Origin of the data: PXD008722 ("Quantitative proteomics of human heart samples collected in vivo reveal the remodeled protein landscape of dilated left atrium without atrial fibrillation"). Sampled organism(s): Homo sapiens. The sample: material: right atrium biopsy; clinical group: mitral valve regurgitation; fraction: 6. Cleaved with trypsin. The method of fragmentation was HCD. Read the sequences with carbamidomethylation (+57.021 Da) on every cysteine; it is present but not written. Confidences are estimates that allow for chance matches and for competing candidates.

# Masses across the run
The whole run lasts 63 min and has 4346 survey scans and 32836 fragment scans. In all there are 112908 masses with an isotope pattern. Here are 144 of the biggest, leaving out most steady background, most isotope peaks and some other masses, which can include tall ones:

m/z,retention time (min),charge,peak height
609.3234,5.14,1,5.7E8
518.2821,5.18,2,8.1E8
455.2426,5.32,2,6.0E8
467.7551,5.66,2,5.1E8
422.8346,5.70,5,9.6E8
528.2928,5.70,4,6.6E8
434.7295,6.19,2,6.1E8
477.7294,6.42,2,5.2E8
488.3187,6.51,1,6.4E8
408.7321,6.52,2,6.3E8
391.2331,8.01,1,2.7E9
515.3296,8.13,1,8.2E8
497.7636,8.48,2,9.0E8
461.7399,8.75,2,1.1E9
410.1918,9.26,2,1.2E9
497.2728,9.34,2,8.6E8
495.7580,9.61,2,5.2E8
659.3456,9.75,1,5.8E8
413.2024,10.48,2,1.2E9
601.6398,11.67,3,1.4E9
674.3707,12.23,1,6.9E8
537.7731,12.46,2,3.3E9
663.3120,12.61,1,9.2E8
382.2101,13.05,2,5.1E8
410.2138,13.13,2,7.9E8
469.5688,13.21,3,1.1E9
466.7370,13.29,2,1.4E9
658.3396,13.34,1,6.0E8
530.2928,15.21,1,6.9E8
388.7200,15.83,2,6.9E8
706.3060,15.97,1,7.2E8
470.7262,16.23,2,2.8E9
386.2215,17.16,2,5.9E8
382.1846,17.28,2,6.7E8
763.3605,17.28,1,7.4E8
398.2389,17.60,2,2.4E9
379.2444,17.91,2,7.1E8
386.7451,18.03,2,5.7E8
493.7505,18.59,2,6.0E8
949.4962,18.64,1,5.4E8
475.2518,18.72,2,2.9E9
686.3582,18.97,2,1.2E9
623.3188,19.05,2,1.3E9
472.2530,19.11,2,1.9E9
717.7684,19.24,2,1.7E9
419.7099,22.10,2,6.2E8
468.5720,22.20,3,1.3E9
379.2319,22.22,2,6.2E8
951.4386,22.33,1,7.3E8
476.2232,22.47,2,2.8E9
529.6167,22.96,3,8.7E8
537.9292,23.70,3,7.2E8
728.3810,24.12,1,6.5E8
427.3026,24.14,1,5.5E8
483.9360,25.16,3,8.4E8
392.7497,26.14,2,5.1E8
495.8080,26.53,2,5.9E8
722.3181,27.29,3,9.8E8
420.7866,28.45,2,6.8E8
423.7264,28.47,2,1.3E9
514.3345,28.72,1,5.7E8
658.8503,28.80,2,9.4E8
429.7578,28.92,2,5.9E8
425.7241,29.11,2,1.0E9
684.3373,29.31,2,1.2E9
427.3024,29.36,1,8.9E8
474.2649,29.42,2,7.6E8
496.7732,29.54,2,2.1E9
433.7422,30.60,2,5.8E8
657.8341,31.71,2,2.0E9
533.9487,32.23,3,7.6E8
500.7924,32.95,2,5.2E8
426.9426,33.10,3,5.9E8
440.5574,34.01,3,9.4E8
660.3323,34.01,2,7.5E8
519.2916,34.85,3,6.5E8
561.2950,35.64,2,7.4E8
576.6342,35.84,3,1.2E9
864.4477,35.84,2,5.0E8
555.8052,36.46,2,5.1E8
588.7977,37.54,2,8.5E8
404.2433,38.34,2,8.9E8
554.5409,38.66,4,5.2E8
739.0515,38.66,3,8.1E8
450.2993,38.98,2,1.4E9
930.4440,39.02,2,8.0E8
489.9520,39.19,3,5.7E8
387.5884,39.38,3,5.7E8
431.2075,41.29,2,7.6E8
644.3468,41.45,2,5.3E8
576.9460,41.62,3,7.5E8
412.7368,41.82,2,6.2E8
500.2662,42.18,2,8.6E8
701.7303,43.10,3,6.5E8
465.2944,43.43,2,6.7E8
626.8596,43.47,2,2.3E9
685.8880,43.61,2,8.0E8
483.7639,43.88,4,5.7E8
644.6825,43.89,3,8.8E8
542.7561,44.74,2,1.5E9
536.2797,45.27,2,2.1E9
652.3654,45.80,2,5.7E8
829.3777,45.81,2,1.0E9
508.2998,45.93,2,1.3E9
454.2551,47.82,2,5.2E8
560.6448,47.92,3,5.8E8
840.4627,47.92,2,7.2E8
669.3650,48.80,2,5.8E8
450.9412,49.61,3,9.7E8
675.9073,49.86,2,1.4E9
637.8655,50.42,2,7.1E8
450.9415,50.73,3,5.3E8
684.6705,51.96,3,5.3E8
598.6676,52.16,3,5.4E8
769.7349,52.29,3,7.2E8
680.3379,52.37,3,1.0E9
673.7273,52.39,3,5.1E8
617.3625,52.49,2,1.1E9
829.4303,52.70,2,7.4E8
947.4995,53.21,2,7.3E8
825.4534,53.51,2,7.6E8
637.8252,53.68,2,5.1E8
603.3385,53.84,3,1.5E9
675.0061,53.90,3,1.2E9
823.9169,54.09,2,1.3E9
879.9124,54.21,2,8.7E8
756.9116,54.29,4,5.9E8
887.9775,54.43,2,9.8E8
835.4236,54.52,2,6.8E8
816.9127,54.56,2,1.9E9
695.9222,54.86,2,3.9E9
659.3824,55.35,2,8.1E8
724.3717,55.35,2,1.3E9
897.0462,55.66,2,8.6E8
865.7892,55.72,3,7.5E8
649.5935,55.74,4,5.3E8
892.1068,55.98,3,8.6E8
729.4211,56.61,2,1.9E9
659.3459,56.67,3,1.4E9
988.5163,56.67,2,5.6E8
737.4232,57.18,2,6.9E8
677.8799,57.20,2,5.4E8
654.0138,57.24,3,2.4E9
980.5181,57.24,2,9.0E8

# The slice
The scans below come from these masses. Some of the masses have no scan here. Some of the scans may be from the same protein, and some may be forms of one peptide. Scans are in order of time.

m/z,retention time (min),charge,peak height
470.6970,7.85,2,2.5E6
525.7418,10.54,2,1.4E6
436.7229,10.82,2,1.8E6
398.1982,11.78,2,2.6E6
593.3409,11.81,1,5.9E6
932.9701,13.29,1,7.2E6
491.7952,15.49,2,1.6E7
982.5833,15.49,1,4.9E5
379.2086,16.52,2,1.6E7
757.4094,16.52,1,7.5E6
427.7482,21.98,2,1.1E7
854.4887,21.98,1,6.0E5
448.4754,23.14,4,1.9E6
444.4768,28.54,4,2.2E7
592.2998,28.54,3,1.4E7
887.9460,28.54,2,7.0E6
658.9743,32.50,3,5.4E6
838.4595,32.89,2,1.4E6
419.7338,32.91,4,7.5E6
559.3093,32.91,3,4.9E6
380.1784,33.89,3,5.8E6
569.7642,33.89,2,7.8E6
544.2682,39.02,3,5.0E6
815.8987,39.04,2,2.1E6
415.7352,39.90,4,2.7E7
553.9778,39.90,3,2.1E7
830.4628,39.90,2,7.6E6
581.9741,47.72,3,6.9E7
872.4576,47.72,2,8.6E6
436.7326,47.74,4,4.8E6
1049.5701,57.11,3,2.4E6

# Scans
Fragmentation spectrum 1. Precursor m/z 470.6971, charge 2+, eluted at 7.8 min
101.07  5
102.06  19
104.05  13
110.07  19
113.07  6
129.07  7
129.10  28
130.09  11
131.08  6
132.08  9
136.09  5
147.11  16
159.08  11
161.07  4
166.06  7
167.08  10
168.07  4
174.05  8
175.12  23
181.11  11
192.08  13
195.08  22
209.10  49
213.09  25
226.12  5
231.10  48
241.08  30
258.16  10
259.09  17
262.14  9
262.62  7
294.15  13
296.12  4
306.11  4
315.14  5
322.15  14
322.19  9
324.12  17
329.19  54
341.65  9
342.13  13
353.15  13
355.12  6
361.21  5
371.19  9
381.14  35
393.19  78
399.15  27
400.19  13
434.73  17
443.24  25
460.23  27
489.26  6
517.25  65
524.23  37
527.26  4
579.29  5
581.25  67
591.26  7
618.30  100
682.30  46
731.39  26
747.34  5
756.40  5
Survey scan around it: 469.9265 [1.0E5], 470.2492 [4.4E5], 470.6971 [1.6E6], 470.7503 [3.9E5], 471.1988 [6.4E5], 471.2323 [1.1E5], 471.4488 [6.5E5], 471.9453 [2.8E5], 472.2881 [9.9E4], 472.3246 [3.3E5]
Fragment assignments:
  175.12 y1
  322.15 y2
  393.19 y3
  524.23 y4
  262.62 y4^2
  581.25 y5
  682.30 y6
  341.65 y6^2
  259.09 b2
  258.16 y2-CH4SO
  329.19 y3-CH4SO
  460.23 y4-CH4SO
  517.25 y5-CH4SO
  618.30 y6-CH4SO
  747.34 y7-CH4SO
  241.08 b2-H2O
  342.13 b3-H2O
  399.15 b4-H2O
  102.06 a1
  231.10 a2
  104.05 Imm-M
Best candidate: EETGMAM(ox)R (confidence 99%)
Source protein: Protein-glutamine gamma-glutamyltransferase 2 (TGM2, P21980)
Apparently also in the isolation window: AHLEQVDK [z=2] - y1 147.11, b2 209.10, y2 262.14, b3 322.19, y3 361.21, y4 489.26, b5 579.29, y6 731.39

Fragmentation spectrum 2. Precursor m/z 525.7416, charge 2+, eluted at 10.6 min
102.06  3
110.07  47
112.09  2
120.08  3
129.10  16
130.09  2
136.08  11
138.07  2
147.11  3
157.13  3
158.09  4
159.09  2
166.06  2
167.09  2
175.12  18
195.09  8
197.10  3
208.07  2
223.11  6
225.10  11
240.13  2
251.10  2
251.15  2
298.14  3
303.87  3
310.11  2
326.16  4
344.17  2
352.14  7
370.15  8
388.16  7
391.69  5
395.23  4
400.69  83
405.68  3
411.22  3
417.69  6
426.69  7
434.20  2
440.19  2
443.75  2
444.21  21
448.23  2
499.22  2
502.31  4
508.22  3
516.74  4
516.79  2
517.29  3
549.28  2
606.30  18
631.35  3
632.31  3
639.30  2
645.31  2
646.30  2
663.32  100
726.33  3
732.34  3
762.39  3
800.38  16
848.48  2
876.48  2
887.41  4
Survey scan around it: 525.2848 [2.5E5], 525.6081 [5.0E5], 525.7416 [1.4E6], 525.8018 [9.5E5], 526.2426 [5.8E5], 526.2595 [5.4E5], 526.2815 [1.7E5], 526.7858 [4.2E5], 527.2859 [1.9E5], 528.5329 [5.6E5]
Fragment assignments:
  175.12 y1
  448.23 y3
  549.28 y4
  606.30 y5
  663.32 y6
  800.38 y7
  400.69 y7^2
  887.41 y8
  444.21 y8^2
  251.10 b2
  388.16 b3
  158.09 y1-NH3
  344.17 y2-NH3
  645.31 y6-H2O
  646.30 y6-NH3
  391.69 y7-H2O^2
  370.15 b3-H2O
  223.11 a2
  516.74 prec-H2O^2
  167.09 HG-CO internal
  195.09 HG internal
  197.10 SH-CO internal
  225.10 SH internal
  110.07 Imm-H
  112.09 Imm-R-NH3
  136.08 Imm-Y
  159.09 Imm-W
Best candidate: YSHGGTSWR (confidence 99%)
Source protein: F-box only protein 40 (FBXO40, Q9UH90)

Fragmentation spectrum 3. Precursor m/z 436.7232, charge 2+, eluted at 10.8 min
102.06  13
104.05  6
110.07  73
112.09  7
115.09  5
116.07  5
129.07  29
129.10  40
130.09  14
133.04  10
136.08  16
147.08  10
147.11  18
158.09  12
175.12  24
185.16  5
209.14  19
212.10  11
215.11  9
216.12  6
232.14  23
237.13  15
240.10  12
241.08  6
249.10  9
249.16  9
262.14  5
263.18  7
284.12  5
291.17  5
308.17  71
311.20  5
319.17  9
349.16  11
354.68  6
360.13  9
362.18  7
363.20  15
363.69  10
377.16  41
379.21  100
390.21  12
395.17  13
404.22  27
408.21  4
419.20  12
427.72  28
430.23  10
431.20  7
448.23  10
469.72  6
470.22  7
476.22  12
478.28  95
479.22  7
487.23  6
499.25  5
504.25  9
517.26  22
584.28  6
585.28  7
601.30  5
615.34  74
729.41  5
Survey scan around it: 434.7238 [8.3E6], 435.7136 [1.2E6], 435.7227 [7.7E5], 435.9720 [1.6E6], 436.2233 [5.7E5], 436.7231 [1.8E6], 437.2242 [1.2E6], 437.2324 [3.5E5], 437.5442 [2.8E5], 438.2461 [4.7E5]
Fragment assignments:
  175.12 y1
  232.14 y2
  379.21 y3
  478.28 y4
  615.34 y5
  308.17 y5^2
  395.17 b3
  158.09 y1-NH3
  215.11 y2-NH3
  362.18 y3-NH3
  363.69 y6-NH3^2
  240.10 b2-H2O
  241.08 b2-NH3
  377.16 b3-H2O
  476.22 b4-H2O
  102.06 a1
  427.72 prec-H2O^2
  209.14 HV-CO internal
  237.13 HV internal
  110.07 Imm-H
  112.09 Imm-R-NH3
Best candidate: EQHVFGR (confidence 99%)
Source protein: Ras-interacting protein 1 (RASIP1, Q5U651)

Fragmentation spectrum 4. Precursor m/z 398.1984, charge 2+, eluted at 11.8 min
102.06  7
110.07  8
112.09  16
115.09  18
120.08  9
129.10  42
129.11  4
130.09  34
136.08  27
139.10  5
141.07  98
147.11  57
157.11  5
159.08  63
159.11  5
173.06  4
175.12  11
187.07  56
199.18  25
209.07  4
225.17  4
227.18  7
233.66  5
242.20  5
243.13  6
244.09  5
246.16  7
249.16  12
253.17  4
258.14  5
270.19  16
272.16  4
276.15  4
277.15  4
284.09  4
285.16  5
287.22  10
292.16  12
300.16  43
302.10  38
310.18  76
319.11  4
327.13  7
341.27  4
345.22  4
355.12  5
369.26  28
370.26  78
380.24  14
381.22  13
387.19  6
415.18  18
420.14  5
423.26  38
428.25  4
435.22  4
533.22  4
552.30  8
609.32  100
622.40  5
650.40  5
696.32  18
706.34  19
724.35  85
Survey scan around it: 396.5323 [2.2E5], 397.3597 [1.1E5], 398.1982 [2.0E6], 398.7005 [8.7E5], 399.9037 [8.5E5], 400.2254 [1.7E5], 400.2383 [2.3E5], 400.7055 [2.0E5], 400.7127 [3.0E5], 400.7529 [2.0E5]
Fragment assignments:
  147.11 y1
  310.18 y2
  423.26 y3
  552.30 y4
  609.32 y5
  724.35 y6
  187.07 b2
  244.09 b3
  129.10 y1-H2O
  130.09 y1-NH3
  292.16 y2-H2O
  706.34 y6-H2O
  355.12 b4-H2O
  159.08 a2
  173.06 DG internal
  243.13 EL internal
  249.16 LY-CO internal
  277.15 LY internal
  284.09 DGE-H2O internal
  300.16 GEL internal
  302.10 DGE internal
  415.18 DGEL internal
  102.06 Imm-E
  136.08 Imm-Y
Best candidate: ADGELYK (confidence 99%)
Source protein: Peroxisomal acyl-coenzyme A oxidase 3 (ACOX3, O15254)

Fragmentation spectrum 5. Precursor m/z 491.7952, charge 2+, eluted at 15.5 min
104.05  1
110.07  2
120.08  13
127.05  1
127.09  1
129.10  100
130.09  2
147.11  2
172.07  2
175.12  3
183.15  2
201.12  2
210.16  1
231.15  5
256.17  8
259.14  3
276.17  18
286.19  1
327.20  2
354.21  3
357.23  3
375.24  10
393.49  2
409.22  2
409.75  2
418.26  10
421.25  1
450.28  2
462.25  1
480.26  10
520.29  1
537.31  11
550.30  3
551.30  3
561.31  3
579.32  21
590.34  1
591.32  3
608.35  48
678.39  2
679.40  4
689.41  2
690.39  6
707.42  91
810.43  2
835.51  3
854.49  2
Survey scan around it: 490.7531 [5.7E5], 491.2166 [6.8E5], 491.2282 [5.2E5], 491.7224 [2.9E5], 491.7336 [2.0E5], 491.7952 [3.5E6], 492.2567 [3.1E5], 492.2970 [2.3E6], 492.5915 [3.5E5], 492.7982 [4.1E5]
Fragment assignments:
  147.11 y1
  450.28 y3
  537.31 y4
  608.35 y5
  707.42 y6
  354.21 y6^2
  835.51 y7
  418.26 y7^2
  276.17 b2
  375.24 b3
  129.10 y1-H2O
  130.09 y1-NH3
  286.19 y2-NH3
  520.29 y4-NH3
  590.34 y5-H2O
  591.32 y5-NH3
  689.41 y6-H2O
  690.39 y6-NH3
  409.75 y7-NH3^2
  259.14 b2-NH3
  357.23 b3-H2O
  462.25 ASFR internal
  120.08 Imm-F
Best candidate: FKVASFRK (confidence 99%)
Source protein: Phosphatidylethanolamine-binding protein 1 (PEBP1, P30086)

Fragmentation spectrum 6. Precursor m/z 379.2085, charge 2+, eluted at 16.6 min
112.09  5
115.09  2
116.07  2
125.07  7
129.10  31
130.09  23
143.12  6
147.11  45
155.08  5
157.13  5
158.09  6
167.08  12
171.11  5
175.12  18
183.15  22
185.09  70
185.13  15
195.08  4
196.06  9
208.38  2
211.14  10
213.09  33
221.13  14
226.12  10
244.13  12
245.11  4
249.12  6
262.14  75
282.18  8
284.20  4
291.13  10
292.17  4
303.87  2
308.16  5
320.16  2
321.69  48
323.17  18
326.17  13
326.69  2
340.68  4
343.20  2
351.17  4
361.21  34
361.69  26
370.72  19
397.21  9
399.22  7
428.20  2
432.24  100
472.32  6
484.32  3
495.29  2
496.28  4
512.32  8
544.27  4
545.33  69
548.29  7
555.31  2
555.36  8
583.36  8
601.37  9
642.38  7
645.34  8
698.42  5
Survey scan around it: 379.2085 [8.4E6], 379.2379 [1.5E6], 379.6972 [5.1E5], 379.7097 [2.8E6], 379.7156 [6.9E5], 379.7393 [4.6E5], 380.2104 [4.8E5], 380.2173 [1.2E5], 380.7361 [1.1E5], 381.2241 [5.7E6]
Fragment assignments:
  147.11 y1
  262.14 y2
  361.21 y3
  432.24 y4
  545.33 y5
  642.38 y6
  321.69 y6^2
  213.09 b2
  326.17 b3
  397.21 b4
  496.28 b5
  129.10 y1-H2O
  130.09 y1-NH3
  244.13 y2-H2O
  245.11 y2-NH3
  343.20 y3-H2O
  195.08 b2-H2O
  308.16 b3-H2O
  185.09 a2
  143.12 AV-CO internal
  157.13 LA-CO internal
  171.11 AV internal
  183.15 PL-CO internal
  185.13 LA internal
  211.14 PL internal
  282.18 PLA internal
  284.20 LAV internal
  399.22 LAVD internal
Best candidate: DPLAVDK (confidence 99%)
Source protein: Protein S100-A10 (S100A10, P60903)

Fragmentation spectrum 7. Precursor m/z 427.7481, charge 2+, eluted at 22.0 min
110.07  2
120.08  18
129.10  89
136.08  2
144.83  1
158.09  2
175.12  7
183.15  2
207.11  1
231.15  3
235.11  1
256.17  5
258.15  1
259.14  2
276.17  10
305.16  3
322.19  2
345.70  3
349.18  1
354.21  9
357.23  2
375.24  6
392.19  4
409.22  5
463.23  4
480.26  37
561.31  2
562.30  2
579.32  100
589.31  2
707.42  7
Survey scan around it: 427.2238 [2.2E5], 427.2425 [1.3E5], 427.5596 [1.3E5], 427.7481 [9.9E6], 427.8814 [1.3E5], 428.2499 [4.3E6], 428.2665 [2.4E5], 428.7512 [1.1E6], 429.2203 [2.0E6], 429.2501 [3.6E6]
Against scan 5, the neutral mass is about 128.09 Da lighter. The peaks in common include that scan's b2 and b3. Shifted by that mass: that scan's y3 to 322.19 (y2 here), y4 to 409.22 (y3 here), y5 to 480.26 (y4 here), y6 to 579.32 (y5 here), y7 to 707.42 (y6 here).
Fragment assignments:
  175.12 y1
  322.19 y2
  409.22 y3
  480.26 y4
  579.32 y5
  707.42 y6
  354.21 y6^2
  276.17 b2
  375.24 b3
  158.09 y1-NH3
  305.16 y2-NH3
  392.19 y3-NH3
  463.23 y4-NH3
  561.31 y5-H2O
  562.30 y5-NH3
  345.70 y6-NH3^2
  259.14 b2-NH3
  357.23 b3-H2O
  207.11 SF-CO internal
  235.11 SF internal
  258.15 VAS internal
  120.08 Imm-F
Best candidate: FKVASFR (confidence 99%)
Source protein: Phosphatidylethanolamine-binding protein 1 (PEBP1, P30086)

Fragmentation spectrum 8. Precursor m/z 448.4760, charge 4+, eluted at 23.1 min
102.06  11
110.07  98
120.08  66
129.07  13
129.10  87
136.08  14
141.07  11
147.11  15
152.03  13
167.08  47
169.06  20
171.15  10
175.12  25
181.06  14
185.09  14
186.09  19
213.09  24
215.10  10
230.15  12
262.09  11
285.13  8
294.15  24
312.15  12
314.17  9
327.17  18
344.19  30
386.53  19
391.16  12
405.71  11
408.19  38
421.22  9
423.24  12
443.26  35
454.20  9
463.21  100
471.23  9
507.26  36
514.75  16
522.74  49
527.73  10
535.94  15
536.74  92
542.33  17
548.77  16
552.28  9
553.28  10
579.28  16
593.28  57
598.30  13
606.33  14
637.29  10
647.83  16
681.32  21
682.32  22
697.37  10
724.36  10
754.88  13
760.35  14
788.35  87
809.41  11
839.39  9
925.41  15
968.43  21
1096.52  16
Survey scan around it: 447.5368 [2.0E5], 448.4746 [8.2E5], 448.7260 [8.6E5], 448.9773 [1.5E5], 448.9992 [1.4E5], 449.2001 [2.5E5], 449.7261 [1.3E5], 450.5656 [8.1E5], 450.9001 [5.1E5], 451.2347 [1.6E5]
Fragment assignments:
  147.11 y1
  294.15 y2
  408.19 y3
  507.26 y4
  606.33 y5
  788.35 b5
  925.41 b6
  463.21 b6^2
  536.74 b7^2
  593.28 b8^2
  129.10 y1-H2O
  230.15 y2-CH4SO
  344.19 y3-CH4SO
  391.16 y3-NH3
  443.26 y4-CH4SO
  542.33 y5-CH4SO
  454.20 b6-H2O^2
  527.73 b7-H2O^2
  421.22 a3
  760.35 a5
  262.09 NM(ox) internal
  285.13 HF internal
  102.06 Imm-E
  110.07 Imm-H
  120.08 Imm-F
  136.08 Imm-Y
Best candidate: YREW(ox)HHFLVVNM(ox)K (confidence 65%)
Source protein: Phosphatidylethanolamine-binding protein 1 (PEBP1, P30086), if the peptide is right

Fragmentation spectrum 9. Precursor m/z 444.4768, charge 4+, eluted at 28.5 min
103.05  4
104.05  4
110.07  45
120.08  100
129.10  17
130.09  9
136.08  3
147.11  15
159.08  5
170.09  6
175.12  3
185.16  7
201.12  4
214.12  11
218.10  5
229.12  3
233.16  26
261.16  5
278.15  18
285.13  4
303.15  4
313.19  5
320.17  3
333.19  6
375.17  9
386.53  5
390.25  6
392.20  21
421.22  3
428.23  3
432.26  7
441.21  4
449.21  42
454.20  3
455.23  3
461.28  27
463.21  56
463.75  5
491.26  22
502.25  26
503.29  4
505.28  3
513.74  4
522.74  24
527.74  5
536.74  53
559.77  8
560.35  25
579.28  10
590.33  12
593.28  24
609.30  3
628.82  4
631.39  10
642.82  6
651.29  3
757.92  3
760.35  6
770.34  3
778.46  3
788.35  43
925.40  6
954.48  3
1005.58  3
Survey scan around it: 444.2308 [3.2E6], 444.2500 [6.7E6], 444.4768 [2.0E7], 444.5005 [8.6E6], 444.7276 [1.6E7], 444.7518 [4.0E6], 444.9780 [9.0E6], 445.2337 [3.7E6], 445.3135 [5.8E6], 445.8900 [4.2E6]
Fragment assignments:
  147.11 y1
  278.15 y2
  392.20 y3
  491.26 y4
  590.33 y5
  320.17 b2
  449.21 b3
  651.29 b4
  788.35 b5
  925.40 b6
  463.21 b6^2
  536.74 b7^2
  593.28 b8^2
  642.82 b9^2
  129.10 y1-H2O
  130.09 y1-NH3
  375.17 y3-NH3
  303.15 b2-NH3
  770.34 b5-H2O
  454.20 b6-H2O^2
  527.74 b7-H2O^2
  421.22 a3
  760.35 a5
  214.12 VN internal
  233.16 FL-CO internal
  261.16 FL internal
  285.13 HF internal
  313.19 VVN internal
  104.05 Imm-M
  110.07 Imm-H
  120.08 Imm-F
  136.08 Imm-Y
Best candidate: YREW(ox)HHFLVVNMK (confidence 75%)
Source protein: Phosphatidylethanolamine-binding protein 1 (PEBP1, P30086), if the peptide is right

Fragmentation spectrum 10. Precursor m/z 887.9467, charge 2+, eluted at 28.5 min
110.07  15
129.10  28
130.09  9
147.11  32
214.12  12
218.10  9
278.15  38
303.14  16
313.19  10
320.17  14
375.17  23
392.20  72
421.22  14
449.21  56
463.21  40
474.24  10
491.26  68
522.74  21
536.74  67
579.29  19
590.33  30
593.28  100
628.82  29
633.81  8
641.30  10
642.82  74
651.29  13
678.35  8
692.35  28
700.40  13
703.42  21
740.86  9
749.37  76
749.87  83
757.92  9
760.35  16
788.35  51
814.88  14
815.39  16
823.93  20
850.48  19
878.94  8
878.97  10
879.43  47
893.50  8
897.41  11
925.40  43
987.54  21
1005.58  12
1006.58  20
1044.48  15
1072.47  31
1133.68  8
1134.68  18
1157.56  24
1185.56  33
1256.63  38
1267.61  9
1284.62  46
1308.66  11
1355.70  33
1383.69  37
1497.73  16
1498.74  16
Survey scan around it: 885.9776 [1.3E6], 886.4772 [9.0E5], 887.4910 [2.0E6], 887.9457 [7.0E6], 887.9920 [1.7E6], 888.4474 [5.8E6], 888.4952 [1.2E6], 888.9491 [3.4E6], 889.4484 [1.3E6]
Fragment assignments:
  147.11 y1
  278.15 y2
  392.20 y3
  491.26 y4
  590.33 y5
  703.42 y6
  850.48 y7
  987.54 y8
  320.17 b2
  449.21 b3
  651.29 b4
  788.35 b5
  925.40 b6
  463.21 b6^2
  1072.47 b7
  536.74 b7^2
  1185.56 b8
  593.28 b8^2
  1284.62 b9
  642.82 b9^2
  1383.69 b10
  692.35 b10^2
  1497.73 b11
  749.37 b11^2
  129.10 y1-H2O
  130.09 y1-NH3
  375.17 y3-NH3
  474.24 y4-NH3
  303.14 b2-NH3
  1267.61 b9-NH3
  633.81 b9-H2O^2
  740.86 b11-NH3^2
  421.22 a3
  760.35 a5
  897.41 a6
  1044.48 a7
  1157.56 a8
  1256.63 a9
  1355.70 a10
  878.94 prec-H2O^2
  879.43 prec-NH3^2
  214.12 VN internal
  313.19 VVN internal
  110.07 Imm-H
  749.87 b11^2+i
  1498.74 b11+i
Best candidate: YREW(ox)HHFLVVNMK (confidence 90%)
Source protein: Phosphatidylethanolamine-binding protein 1 (PEBP1, P30086)

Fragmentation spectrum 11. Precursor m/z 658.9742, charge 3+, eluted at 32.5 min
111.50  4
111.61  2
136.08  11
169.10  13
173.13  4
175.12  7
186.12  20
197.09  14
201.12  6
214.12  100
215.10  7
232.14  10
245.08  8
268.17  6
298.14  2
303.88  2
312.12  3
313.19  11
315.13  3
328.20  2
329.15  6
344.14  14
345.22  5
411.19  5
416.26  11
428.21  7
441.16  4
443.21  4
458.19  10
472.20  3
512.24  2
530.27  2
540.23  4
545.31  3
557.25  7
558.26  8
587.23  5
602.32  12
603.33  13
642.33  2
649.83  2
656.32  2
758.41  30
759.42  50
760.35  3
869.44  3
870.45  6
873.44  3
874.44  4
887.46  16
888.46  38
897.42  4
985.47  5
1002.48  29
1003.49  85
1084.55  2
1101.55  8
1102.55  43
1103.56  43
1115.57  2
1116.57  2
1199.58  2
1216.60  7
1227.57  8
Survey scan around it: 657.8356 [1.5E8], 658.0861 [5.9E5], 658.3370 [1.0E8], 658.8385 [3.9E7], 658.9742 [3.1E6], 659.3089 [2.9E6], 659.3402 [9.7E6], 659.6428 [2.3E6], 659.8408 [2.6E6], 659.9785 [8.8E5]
Fragment assignments: none made
Best candidate: not identified
Seems to contain ions of: VNVDEVGGEALGR [z=2] - y1 175.12, b2 214.12, y2 232.14, b3 313.19, y3 345.22, y4 416.26, b4 428.21, y5 545.31, b5 557.25, y6 602.32, b6 656.32, y8 758.41, y9 887.46, y10 1002.48, y11 1101.55

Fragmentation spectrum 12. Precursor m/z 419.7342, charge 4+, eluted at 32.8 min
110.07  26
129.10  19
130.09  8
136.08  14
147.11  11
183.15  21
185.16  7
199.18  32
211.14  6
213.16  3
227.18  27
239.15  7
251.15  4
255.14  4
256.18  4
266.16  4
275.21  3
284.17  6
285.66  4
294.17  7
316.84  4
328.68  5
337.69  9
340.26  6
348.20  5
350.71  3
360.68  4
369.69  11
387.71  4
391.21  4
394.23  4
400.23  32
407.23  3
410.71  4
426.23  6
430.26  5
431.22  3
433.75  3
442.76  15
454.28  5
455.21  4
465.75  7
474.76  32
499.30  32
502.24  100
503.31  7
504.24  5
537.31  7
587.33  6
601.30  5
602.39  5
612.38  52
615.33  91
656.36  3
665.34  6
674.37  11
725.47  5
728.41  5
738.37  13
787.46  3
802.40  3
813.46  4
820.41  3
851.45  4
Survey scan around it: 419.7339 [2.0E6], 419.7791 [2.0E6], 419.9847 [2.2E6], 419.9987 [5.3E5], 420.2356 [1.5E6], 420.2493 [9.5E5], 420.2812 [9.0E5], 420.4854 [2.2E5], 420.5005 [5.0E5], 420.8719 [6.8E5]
Fragment assignments:
  147.11 y1
  284.17 y2
  454.28 y4
  738.37 y6
  369.69 y6^2
  851.45 y7
  426.23 y7^2
  474.76 y8^2
  316.84 y8^3
  256.18 b2
  502.24 b4
  615.33 b5
  728.41 b6
  129.10 y1-H2O
  130.09 y1-NH3
  266.16 y2-H2O
  537.31 y5-CH4SO
  674.37 y6-CH4SO
  337.69 y6-CH4SO^2
  787.46 y7-CH4SO
  394.23 y7-CH4SO^2
  442.76 y8-CH4SO^2
  239.15 b2-NH3
  587.33 a5
  183.15 LP-CO internal
  199.18 LL-CO internal
  211.14 LP internal
  227.18 LL internal
  251.15 LH internal
  348.20 PLH internal
  455.21 LHM(ox)G internal
  665.34 PLHM(ox)GL internal
  110.07 Imm-H
Best candidate: VRMDLLPLHM(ox)GLHK (confidence 99%)
Source protein: Protein-glutamine gamma-glutamyltransferase 2 (TGM2, P21980)

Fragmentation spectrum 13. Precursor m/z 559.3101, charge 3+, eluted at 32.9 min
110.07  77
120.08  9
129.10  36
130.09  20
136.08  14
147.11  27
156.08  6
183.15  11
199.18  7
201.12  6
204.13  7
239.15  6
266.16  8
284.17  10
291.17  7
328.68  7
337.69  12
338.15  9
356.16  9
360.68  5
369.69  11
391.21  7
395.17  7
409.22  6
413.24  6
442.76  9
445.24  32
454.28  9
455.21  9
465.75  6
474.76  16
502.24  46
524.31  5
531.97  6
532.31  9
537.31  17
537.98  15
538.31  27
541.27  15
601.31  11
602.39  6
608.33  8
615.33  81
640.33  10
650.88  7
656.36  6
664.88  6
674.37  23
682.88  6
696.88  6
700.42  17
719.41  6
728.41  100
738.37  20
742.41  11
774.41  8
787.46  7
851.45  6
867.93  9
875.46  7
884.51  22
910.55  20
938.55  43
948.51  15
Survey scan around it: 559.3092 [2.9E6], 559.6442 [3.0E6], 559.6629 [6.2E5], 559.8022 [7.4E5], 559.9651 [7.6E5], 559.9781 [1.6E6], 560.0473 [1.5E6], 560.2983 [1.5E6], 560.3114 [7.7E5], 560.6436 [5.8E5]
Same neutral mass as scan 12, in a different charge state and at about the same time. The peaks in common include scan 12's b6, y1, y2, y4, y6, y6^2, y7 and y8^2.
Fragment assignments:
  147.11 y1
  284.17 y2
  454.28 y4
  601.31 y5
  738.37 y6
  369.69 y6^2
  851.45 y7
  948.51 y8
  474.76 y8^2
  502.24 b4
  615.33 b5
  728.41 b6
  413.24 b7^2
  938.55 b8
  538.31 b9^2
  640.33 b11^2
  696.88 b12^2
  129.10 y1-H2O
  130.09 y1-NH3
  266.16 y2-H2O
  537.31 y5-CH4SO
  674.37 y6-CH4SO
  337.69 y6-CH4SO^2
  787.46 y7-CH4SO
  884.51 y8-CH4SO
  442.76 y8-CH4SO^2
  239.15 b2-NH3
  120.08 b2-NH3^2
  910.55 a8
  537.98 prec-CH4SO^3
  455.21 LHM(ox)G internal
  110.07 Imm-H
Best candidate: VRMDLLPLHM(ox)GLHK (confidence 99%)
Source protein: Protein-glutamine gamma-glutamyltransferase 2 (TGM2, P21980)

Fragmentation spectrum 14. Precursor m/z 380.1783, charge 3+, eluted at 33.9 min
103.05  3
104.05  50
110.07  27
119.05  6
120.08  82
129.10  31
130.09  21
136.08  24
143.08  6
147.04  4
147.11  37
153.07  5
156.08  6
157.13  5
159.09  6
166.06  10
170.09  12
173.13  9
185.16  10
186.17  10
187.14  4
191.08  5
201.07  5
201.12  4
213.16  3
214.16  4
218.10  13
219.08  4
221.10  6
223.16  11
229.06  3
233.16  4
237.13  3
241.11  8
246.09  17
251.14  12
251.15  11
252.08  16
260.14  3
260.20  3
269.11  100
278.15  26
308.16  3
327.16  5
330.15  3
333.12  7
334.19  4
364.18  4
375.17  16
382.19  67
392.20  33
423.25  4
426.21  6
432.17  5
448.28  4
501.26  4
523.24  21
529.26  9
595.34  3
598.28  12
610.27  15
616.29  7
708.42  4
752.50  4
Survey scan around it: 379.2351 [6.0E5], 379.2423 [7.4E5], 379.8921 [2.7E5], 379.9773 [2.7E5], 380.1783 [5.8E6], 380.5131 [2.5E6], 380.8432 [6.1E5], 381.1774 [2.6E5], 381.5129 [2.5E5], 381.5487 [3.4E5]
Fragment assignments:
  147.11 y1
  278.15 y2
  392.20 y3
  523.24 y4
  610.27 y5
  269.11 b2
  382.19 b3
  529.26 b4
  616.29 b5
  129.10 y1-H2O
  130.09 y1-NH3
  260.14 y2-H2O
  375.17 y3-NH3
  364.18 b3-H2O
  598.28 b5-H2O
  241.11 a2
  501.26 a4
  191.08 SM-CO internal
  201.07 SM-H2O internal
  218.10 MN-CO internal
  219.08 SM internal
  223.16 HI-CO internal
  246.09 MN internal
  251.15 HI internal
  333.12 SMN internal
  104.05 Imm-M
  110.07 Imm-H
  120.08 Imm-F
Best candidate: MHIFSMNMK (confidence 99%)
Source protein: SUMO-activating enzyme subunit 2 (UBA2, Q9UBT2)

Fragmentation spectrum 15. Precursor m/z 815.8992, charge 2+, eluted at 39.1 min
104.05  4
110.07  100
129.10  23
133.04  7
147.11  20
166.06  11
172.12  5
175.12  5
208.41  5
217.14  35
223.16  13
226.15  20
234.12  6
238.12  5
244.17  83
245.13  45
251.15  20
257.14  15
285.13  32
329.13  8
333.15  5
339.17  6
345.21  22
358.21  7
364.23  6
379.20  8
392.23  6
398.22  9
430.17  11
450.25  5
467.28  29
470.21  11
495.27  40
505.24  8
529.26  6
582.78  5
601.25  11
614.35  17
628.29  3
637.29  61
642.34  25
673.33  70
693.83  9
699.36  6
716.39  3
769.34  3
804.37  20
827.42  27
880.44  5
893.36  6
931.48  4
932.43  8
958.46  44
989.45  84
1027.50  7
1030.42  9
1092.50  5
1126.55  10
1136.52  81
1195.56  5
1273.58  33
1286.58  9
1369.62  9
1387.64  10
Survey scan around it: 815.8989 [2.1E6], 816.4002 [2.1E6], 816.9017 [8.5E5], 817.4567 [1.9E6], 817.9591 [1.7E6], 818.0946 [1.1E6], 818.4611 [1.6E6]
Fragment assignments:
  147.11 y1
  244.17 y2
  345.21 y3
  505.24 y4
  673.33 y6
  804.37 y7
  932.43 y8
  989.45 y9
  1136.52 y10
  1273.58 y11
  637.29 y11^2
  693.83 y12^2
  245.13 b2
  358.21 b3
  495.27 b4
  642.34 b5
  699.36 b6
  827.42 b7
  958.46 b8
  1126.55 b10
  1286.58 b11
  1387.64 b12
  129.10 y1-H2O
  226.15 y2-H2O
  628.29 y11-H2O^2
  1369.62 b12-H2O
  217.14 a2
  467.28 a4
  614.35 a5
  223.16 IH-CO internal
  251.15 IH internal
  257.14 HF-CO internal
  285.13 HF internal
  329.13 PAC internal
  333.15 FGQ internal
  364.23 LIH internal
  398.22 IHF internal
  430.17 PACT internal
  470.21 HFGQ internal
  104.05 Imm-M
  110.07 Imm-H
  133.04 Imm-C(cam)
Best candidate: MLIHFGQMPACTPK (confidence 99%)
Source protein: F-box only protein 40 (FBXO40, Q9UH90)

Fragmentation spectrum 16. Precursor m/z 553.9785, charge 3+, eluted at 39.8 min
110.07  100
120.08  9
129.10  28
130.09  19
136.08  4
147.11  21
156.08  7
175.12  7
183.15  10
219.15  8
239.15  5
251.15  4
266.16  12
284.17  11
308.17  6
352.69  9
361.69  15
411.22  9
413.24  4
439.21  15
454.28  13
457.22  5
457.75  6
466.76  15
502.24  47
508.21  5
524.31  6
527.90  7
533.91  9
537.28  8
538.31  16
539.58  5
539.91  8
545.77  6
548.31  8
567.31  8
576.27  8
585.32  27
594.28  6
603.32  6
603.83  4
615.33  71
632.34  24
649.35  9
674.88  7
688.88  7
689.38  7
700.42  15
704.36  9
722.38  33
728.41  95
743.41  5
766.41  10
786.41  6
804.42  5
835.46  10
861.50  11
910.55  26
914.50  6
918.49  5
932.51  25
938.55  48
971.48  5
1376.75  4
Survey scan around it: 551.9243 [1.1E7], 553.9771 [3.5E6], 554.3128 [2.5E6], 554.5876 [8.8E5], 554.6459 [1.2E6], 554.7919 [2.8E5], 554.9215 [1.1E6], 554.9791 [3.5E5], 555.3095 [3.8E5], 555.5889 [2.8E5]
Compared with scan 12, this peptide measures about 15.99 Da lighter. Recurring here: scan 12's b4, b5, b6, y1, y2 and y4. Moved by the same mass, divided by the ion's charge: scan 12's y6 to 722.38, y6^2 to 361.69, y7 to 835.46, y8^2 to 466.76.
Fragment assignments:
  147.11 y1
  284.17 y2
  454.28 y4
  585.32 y5
  722.38 y6
  361.69 y6^2
  835.46 y7
  932.51 y8
  466.76 y8^2
  502.24 b4
  615.33 b5
  308.17 b5^2
  728.41 b6
  413.24 b7^2
  938.55 b8
  538.31 b9^2
  603.83 b10^2
  632.34 b11^2
  1376.75 b12
  688.88 b12^2
  129.10 y1-H2O
  130.09 y1-NH3
  266.16 y2-H2O
  239.15 b2-NH3
  120.08 b2-NH3^2
  700.42 a6
  910.55 a8
  251.15 LH internal
  439.21 LHMG internal
  649.35 PLHMGL internal
  110.07 Imm-H
  689.38 b12^2+i
Best candidate: VRMDLLPLHMGLHK (confidence 99%)
Source protein: Protein-glutamine gamma-glutamyltransferase 2 (TGM2, P21980)

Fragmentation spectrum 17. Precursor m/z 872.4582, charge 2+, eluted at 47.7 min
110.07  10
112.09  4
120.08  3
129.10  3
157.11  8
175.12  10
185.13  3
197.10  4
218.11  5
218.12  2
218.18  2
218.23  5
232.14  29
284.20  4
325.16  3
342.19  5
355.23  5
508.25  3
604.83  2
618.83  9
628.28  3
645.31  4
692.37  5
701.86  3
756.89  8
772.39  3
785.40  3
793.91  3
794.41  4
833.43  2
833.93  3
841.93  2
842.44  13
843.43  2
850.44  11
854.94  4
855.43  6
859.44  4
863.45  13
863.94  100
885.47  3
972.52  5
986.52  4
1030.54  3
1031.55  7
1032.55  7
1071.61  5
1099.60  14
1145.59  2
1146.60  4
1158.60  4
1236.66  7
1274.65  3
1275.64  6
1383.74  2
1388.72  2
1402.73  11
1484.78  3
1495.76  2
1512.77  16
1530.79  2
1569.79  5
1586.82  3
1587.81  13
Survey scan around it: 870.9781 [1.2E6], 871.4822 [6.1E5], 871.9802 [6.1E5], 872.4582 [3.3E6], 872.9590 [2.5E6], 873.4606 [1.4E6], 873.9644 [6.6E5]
Fragment assignments:
  175.12 y1
  232.14 y2
  508.25 y4
  645.31 y5
  859.44 y7
  972.52 y8
  1158.60 y9
  1402.73 y11
  701.86 y11^2
  1530.79 y12
  1587.81 y13
  794.41 y13^2
  342.19 b3
  772.39 b6
  885.47 b7
  986.52 b8
  1099.60 b9
  1236.66 b10
  618.83 b10^2
  1383.74 b11
  692.37 b11^2
  1512.77 b12
  756.89 b12^2
  1569.79 b13
  785.40 b13^2
  157.11 y1-H2O
  628.28 y5-NH3
  197.10 b2-NH3
  325.16 b3-NH3
  1495.76 b12-NH3
  1071.61 a9
  1484.78 a12
  863.45 prec-H2O^2
  863.94 prec-NH3^2
  110.07 Imm-H
  112.09 Imm-R-NH3
  120.08 Imm-F
Best candidate: RGQPFWLTLHFEGR (confidence 99%)
Source protein: Protein-glutamine gamma-glutamyltransferase 2 (TGM2, P21980)

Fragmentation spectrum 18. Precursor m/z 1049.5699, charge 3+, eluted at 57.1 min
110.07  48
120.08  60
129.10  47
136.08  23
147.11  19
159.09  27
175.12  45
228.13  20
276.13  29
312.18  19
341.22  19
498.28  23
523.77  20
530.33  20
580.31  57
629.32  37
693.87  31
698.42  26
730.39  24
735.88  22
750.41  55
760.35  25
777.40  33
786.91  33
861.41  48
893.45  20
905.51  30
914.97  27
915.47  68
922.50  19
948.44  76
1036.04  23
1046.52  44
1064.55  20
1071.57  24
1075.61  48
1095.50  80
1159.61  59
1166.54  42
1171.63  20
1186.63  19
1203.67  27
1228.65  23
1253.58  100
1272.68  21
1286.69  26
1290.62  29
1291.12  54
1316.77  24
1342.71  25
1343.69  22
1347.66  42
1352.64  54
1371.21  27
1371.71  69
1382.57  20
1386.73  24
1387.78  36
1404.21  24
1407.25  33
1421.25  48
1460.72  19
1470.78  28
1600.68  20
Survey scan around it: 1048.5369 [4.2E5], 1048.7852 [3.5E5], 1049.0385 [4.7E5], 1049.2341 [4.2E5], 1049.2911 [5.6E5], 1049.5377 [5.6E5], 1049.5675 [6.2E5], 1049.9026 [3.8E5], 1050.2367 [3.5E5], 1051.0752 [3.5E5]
Fragment assignments:
  147.11 y1
  530.33 y5
  905.51 y8
  1075.61 y10
  1203.67 y11
  1316.77 y12
  1387.78 y13
  698.42 b6
  922.50 b8
  1470.78 b13
  735.88 b13^2
  914.97 b16^2
  1343.69 b24^2
  129.10 y1-H2O
  1186.63 y11-NH3
  1171.63 y21-H2O^2
  1371.21 y25-NH3^2
  777.40 b14-H2O^2
  110.07 Imm-H
  120.08 Imm-F
  136.08 Imm-Y
  159.09 Imm-W
  915.47 b16^2+i
  1371.71 y25-NH3^2+i
Best candidate: TREVLVSHLASYNTWALQGIEFVAAQLK isolated at M+2 (confidence 90%)
Source protein: ATP synthase mitochondrial F1 complex assembly factor 2 (ATPAF2, Q8N5M1)

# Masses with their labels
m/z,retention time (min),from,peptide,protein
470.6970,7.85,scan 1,EETGMAM(ox)R,TGM2
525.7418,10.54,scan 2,YSHGGTSWR,FBXO40
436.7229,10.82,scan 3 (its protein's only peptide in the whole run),EQHVFGR,RASIP1 (rests on one peptide)
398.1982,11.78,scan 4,ADGELYK,ACOX3
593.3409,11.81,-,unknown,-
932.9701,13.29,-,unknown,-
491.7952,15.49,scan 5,FKVASFRK,PEBP1
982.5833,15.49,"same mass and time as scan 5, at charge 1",FKVASFRK,PEBP1
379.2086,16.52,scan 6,DPLAVDK,S100A10
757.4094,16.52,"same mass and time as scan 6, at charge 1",DPLAVDK,S100A10
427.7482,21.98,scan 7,FKVASFR,PEBP1
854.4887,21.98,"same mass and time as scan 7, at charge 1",FKVASFR,PEBP1
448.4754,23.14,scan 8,YREW(ox)HHFLVVNM(ox)K (uncertain),"PEBP1, if the peptide is right"
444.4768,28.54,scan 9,YREW(ox)HHFLVVNMK (uncertain),"PEBP1, if the peptide is right"
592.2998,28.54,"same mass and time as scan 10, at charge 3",YREW(ox)HHFLVVNMK,PEBP1
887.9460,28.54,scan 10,YREW(ox)HHFLVVNMK,PEBP1
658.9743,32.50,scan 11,unknown,-
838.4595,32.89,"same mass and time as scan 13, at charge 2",VRMDLLPLHM(ox)GLHK,TGM2
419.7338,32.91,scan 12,VRMDLLPLHM(ox)GLHK,TGM2
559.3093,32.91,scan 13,VRMDLLPLHM(ox)GLHK,TGM2
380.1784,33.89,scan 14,MHIFSMNMK,UBA2
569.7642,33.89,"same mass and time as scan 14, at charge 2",MHIFSMNMK,UBA2
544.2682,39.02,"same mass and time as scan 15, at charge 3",MLIHFGQMPACTPK,FBXO40
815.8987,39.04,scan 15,MLIHFGQMPACTPK,FBXO40
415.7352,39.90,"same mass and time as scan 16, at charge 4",VRMDLLPLHMGLHK,TGM2
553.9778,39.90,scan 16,VRMDLLPLHMGLHK,TGM2
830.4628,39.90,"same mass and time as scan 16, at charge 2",VRMDLLPLHMGLHK,TGM2
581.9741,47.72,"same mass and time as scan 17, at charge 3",RGQPFWLTLHFEGR,TGM2
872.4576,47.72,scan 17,RGQPFWLTLHFEGR,TGM2
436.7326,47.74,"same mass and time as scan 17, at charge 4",RGQPFWLTLHFEGR,TGM2
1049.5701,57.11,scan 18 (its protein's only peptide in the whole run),TREVLVSHLASYNTWALQGIEFVAAQLK isolated at M+2,ATPAF2 (rests on one peptide)

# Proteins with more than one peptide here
- Scans 1, 12, 13, 16 and 17: 3 peptides of Protein-glutamine gamma-glutamyltransferase 2 (TGM2, P21980). These scans cover residues 35-48, 469-476 and 650-663 of its 687 residues.
- Scans 2 and 15: 2 peptides of F-box only protein 40 (FBXO40, Q9UH90). These scans cover residues 317-330 and 626-634 of its 709 residues.
- Scans 5, 7 and 10: 3 peptides of Phosphatidylethanolamine-binding protein 1 (PEBP1, P30086). These scans cover residues 81-93 and 149-156 of its 187 residues. Scans 8 and 9 may belong here too.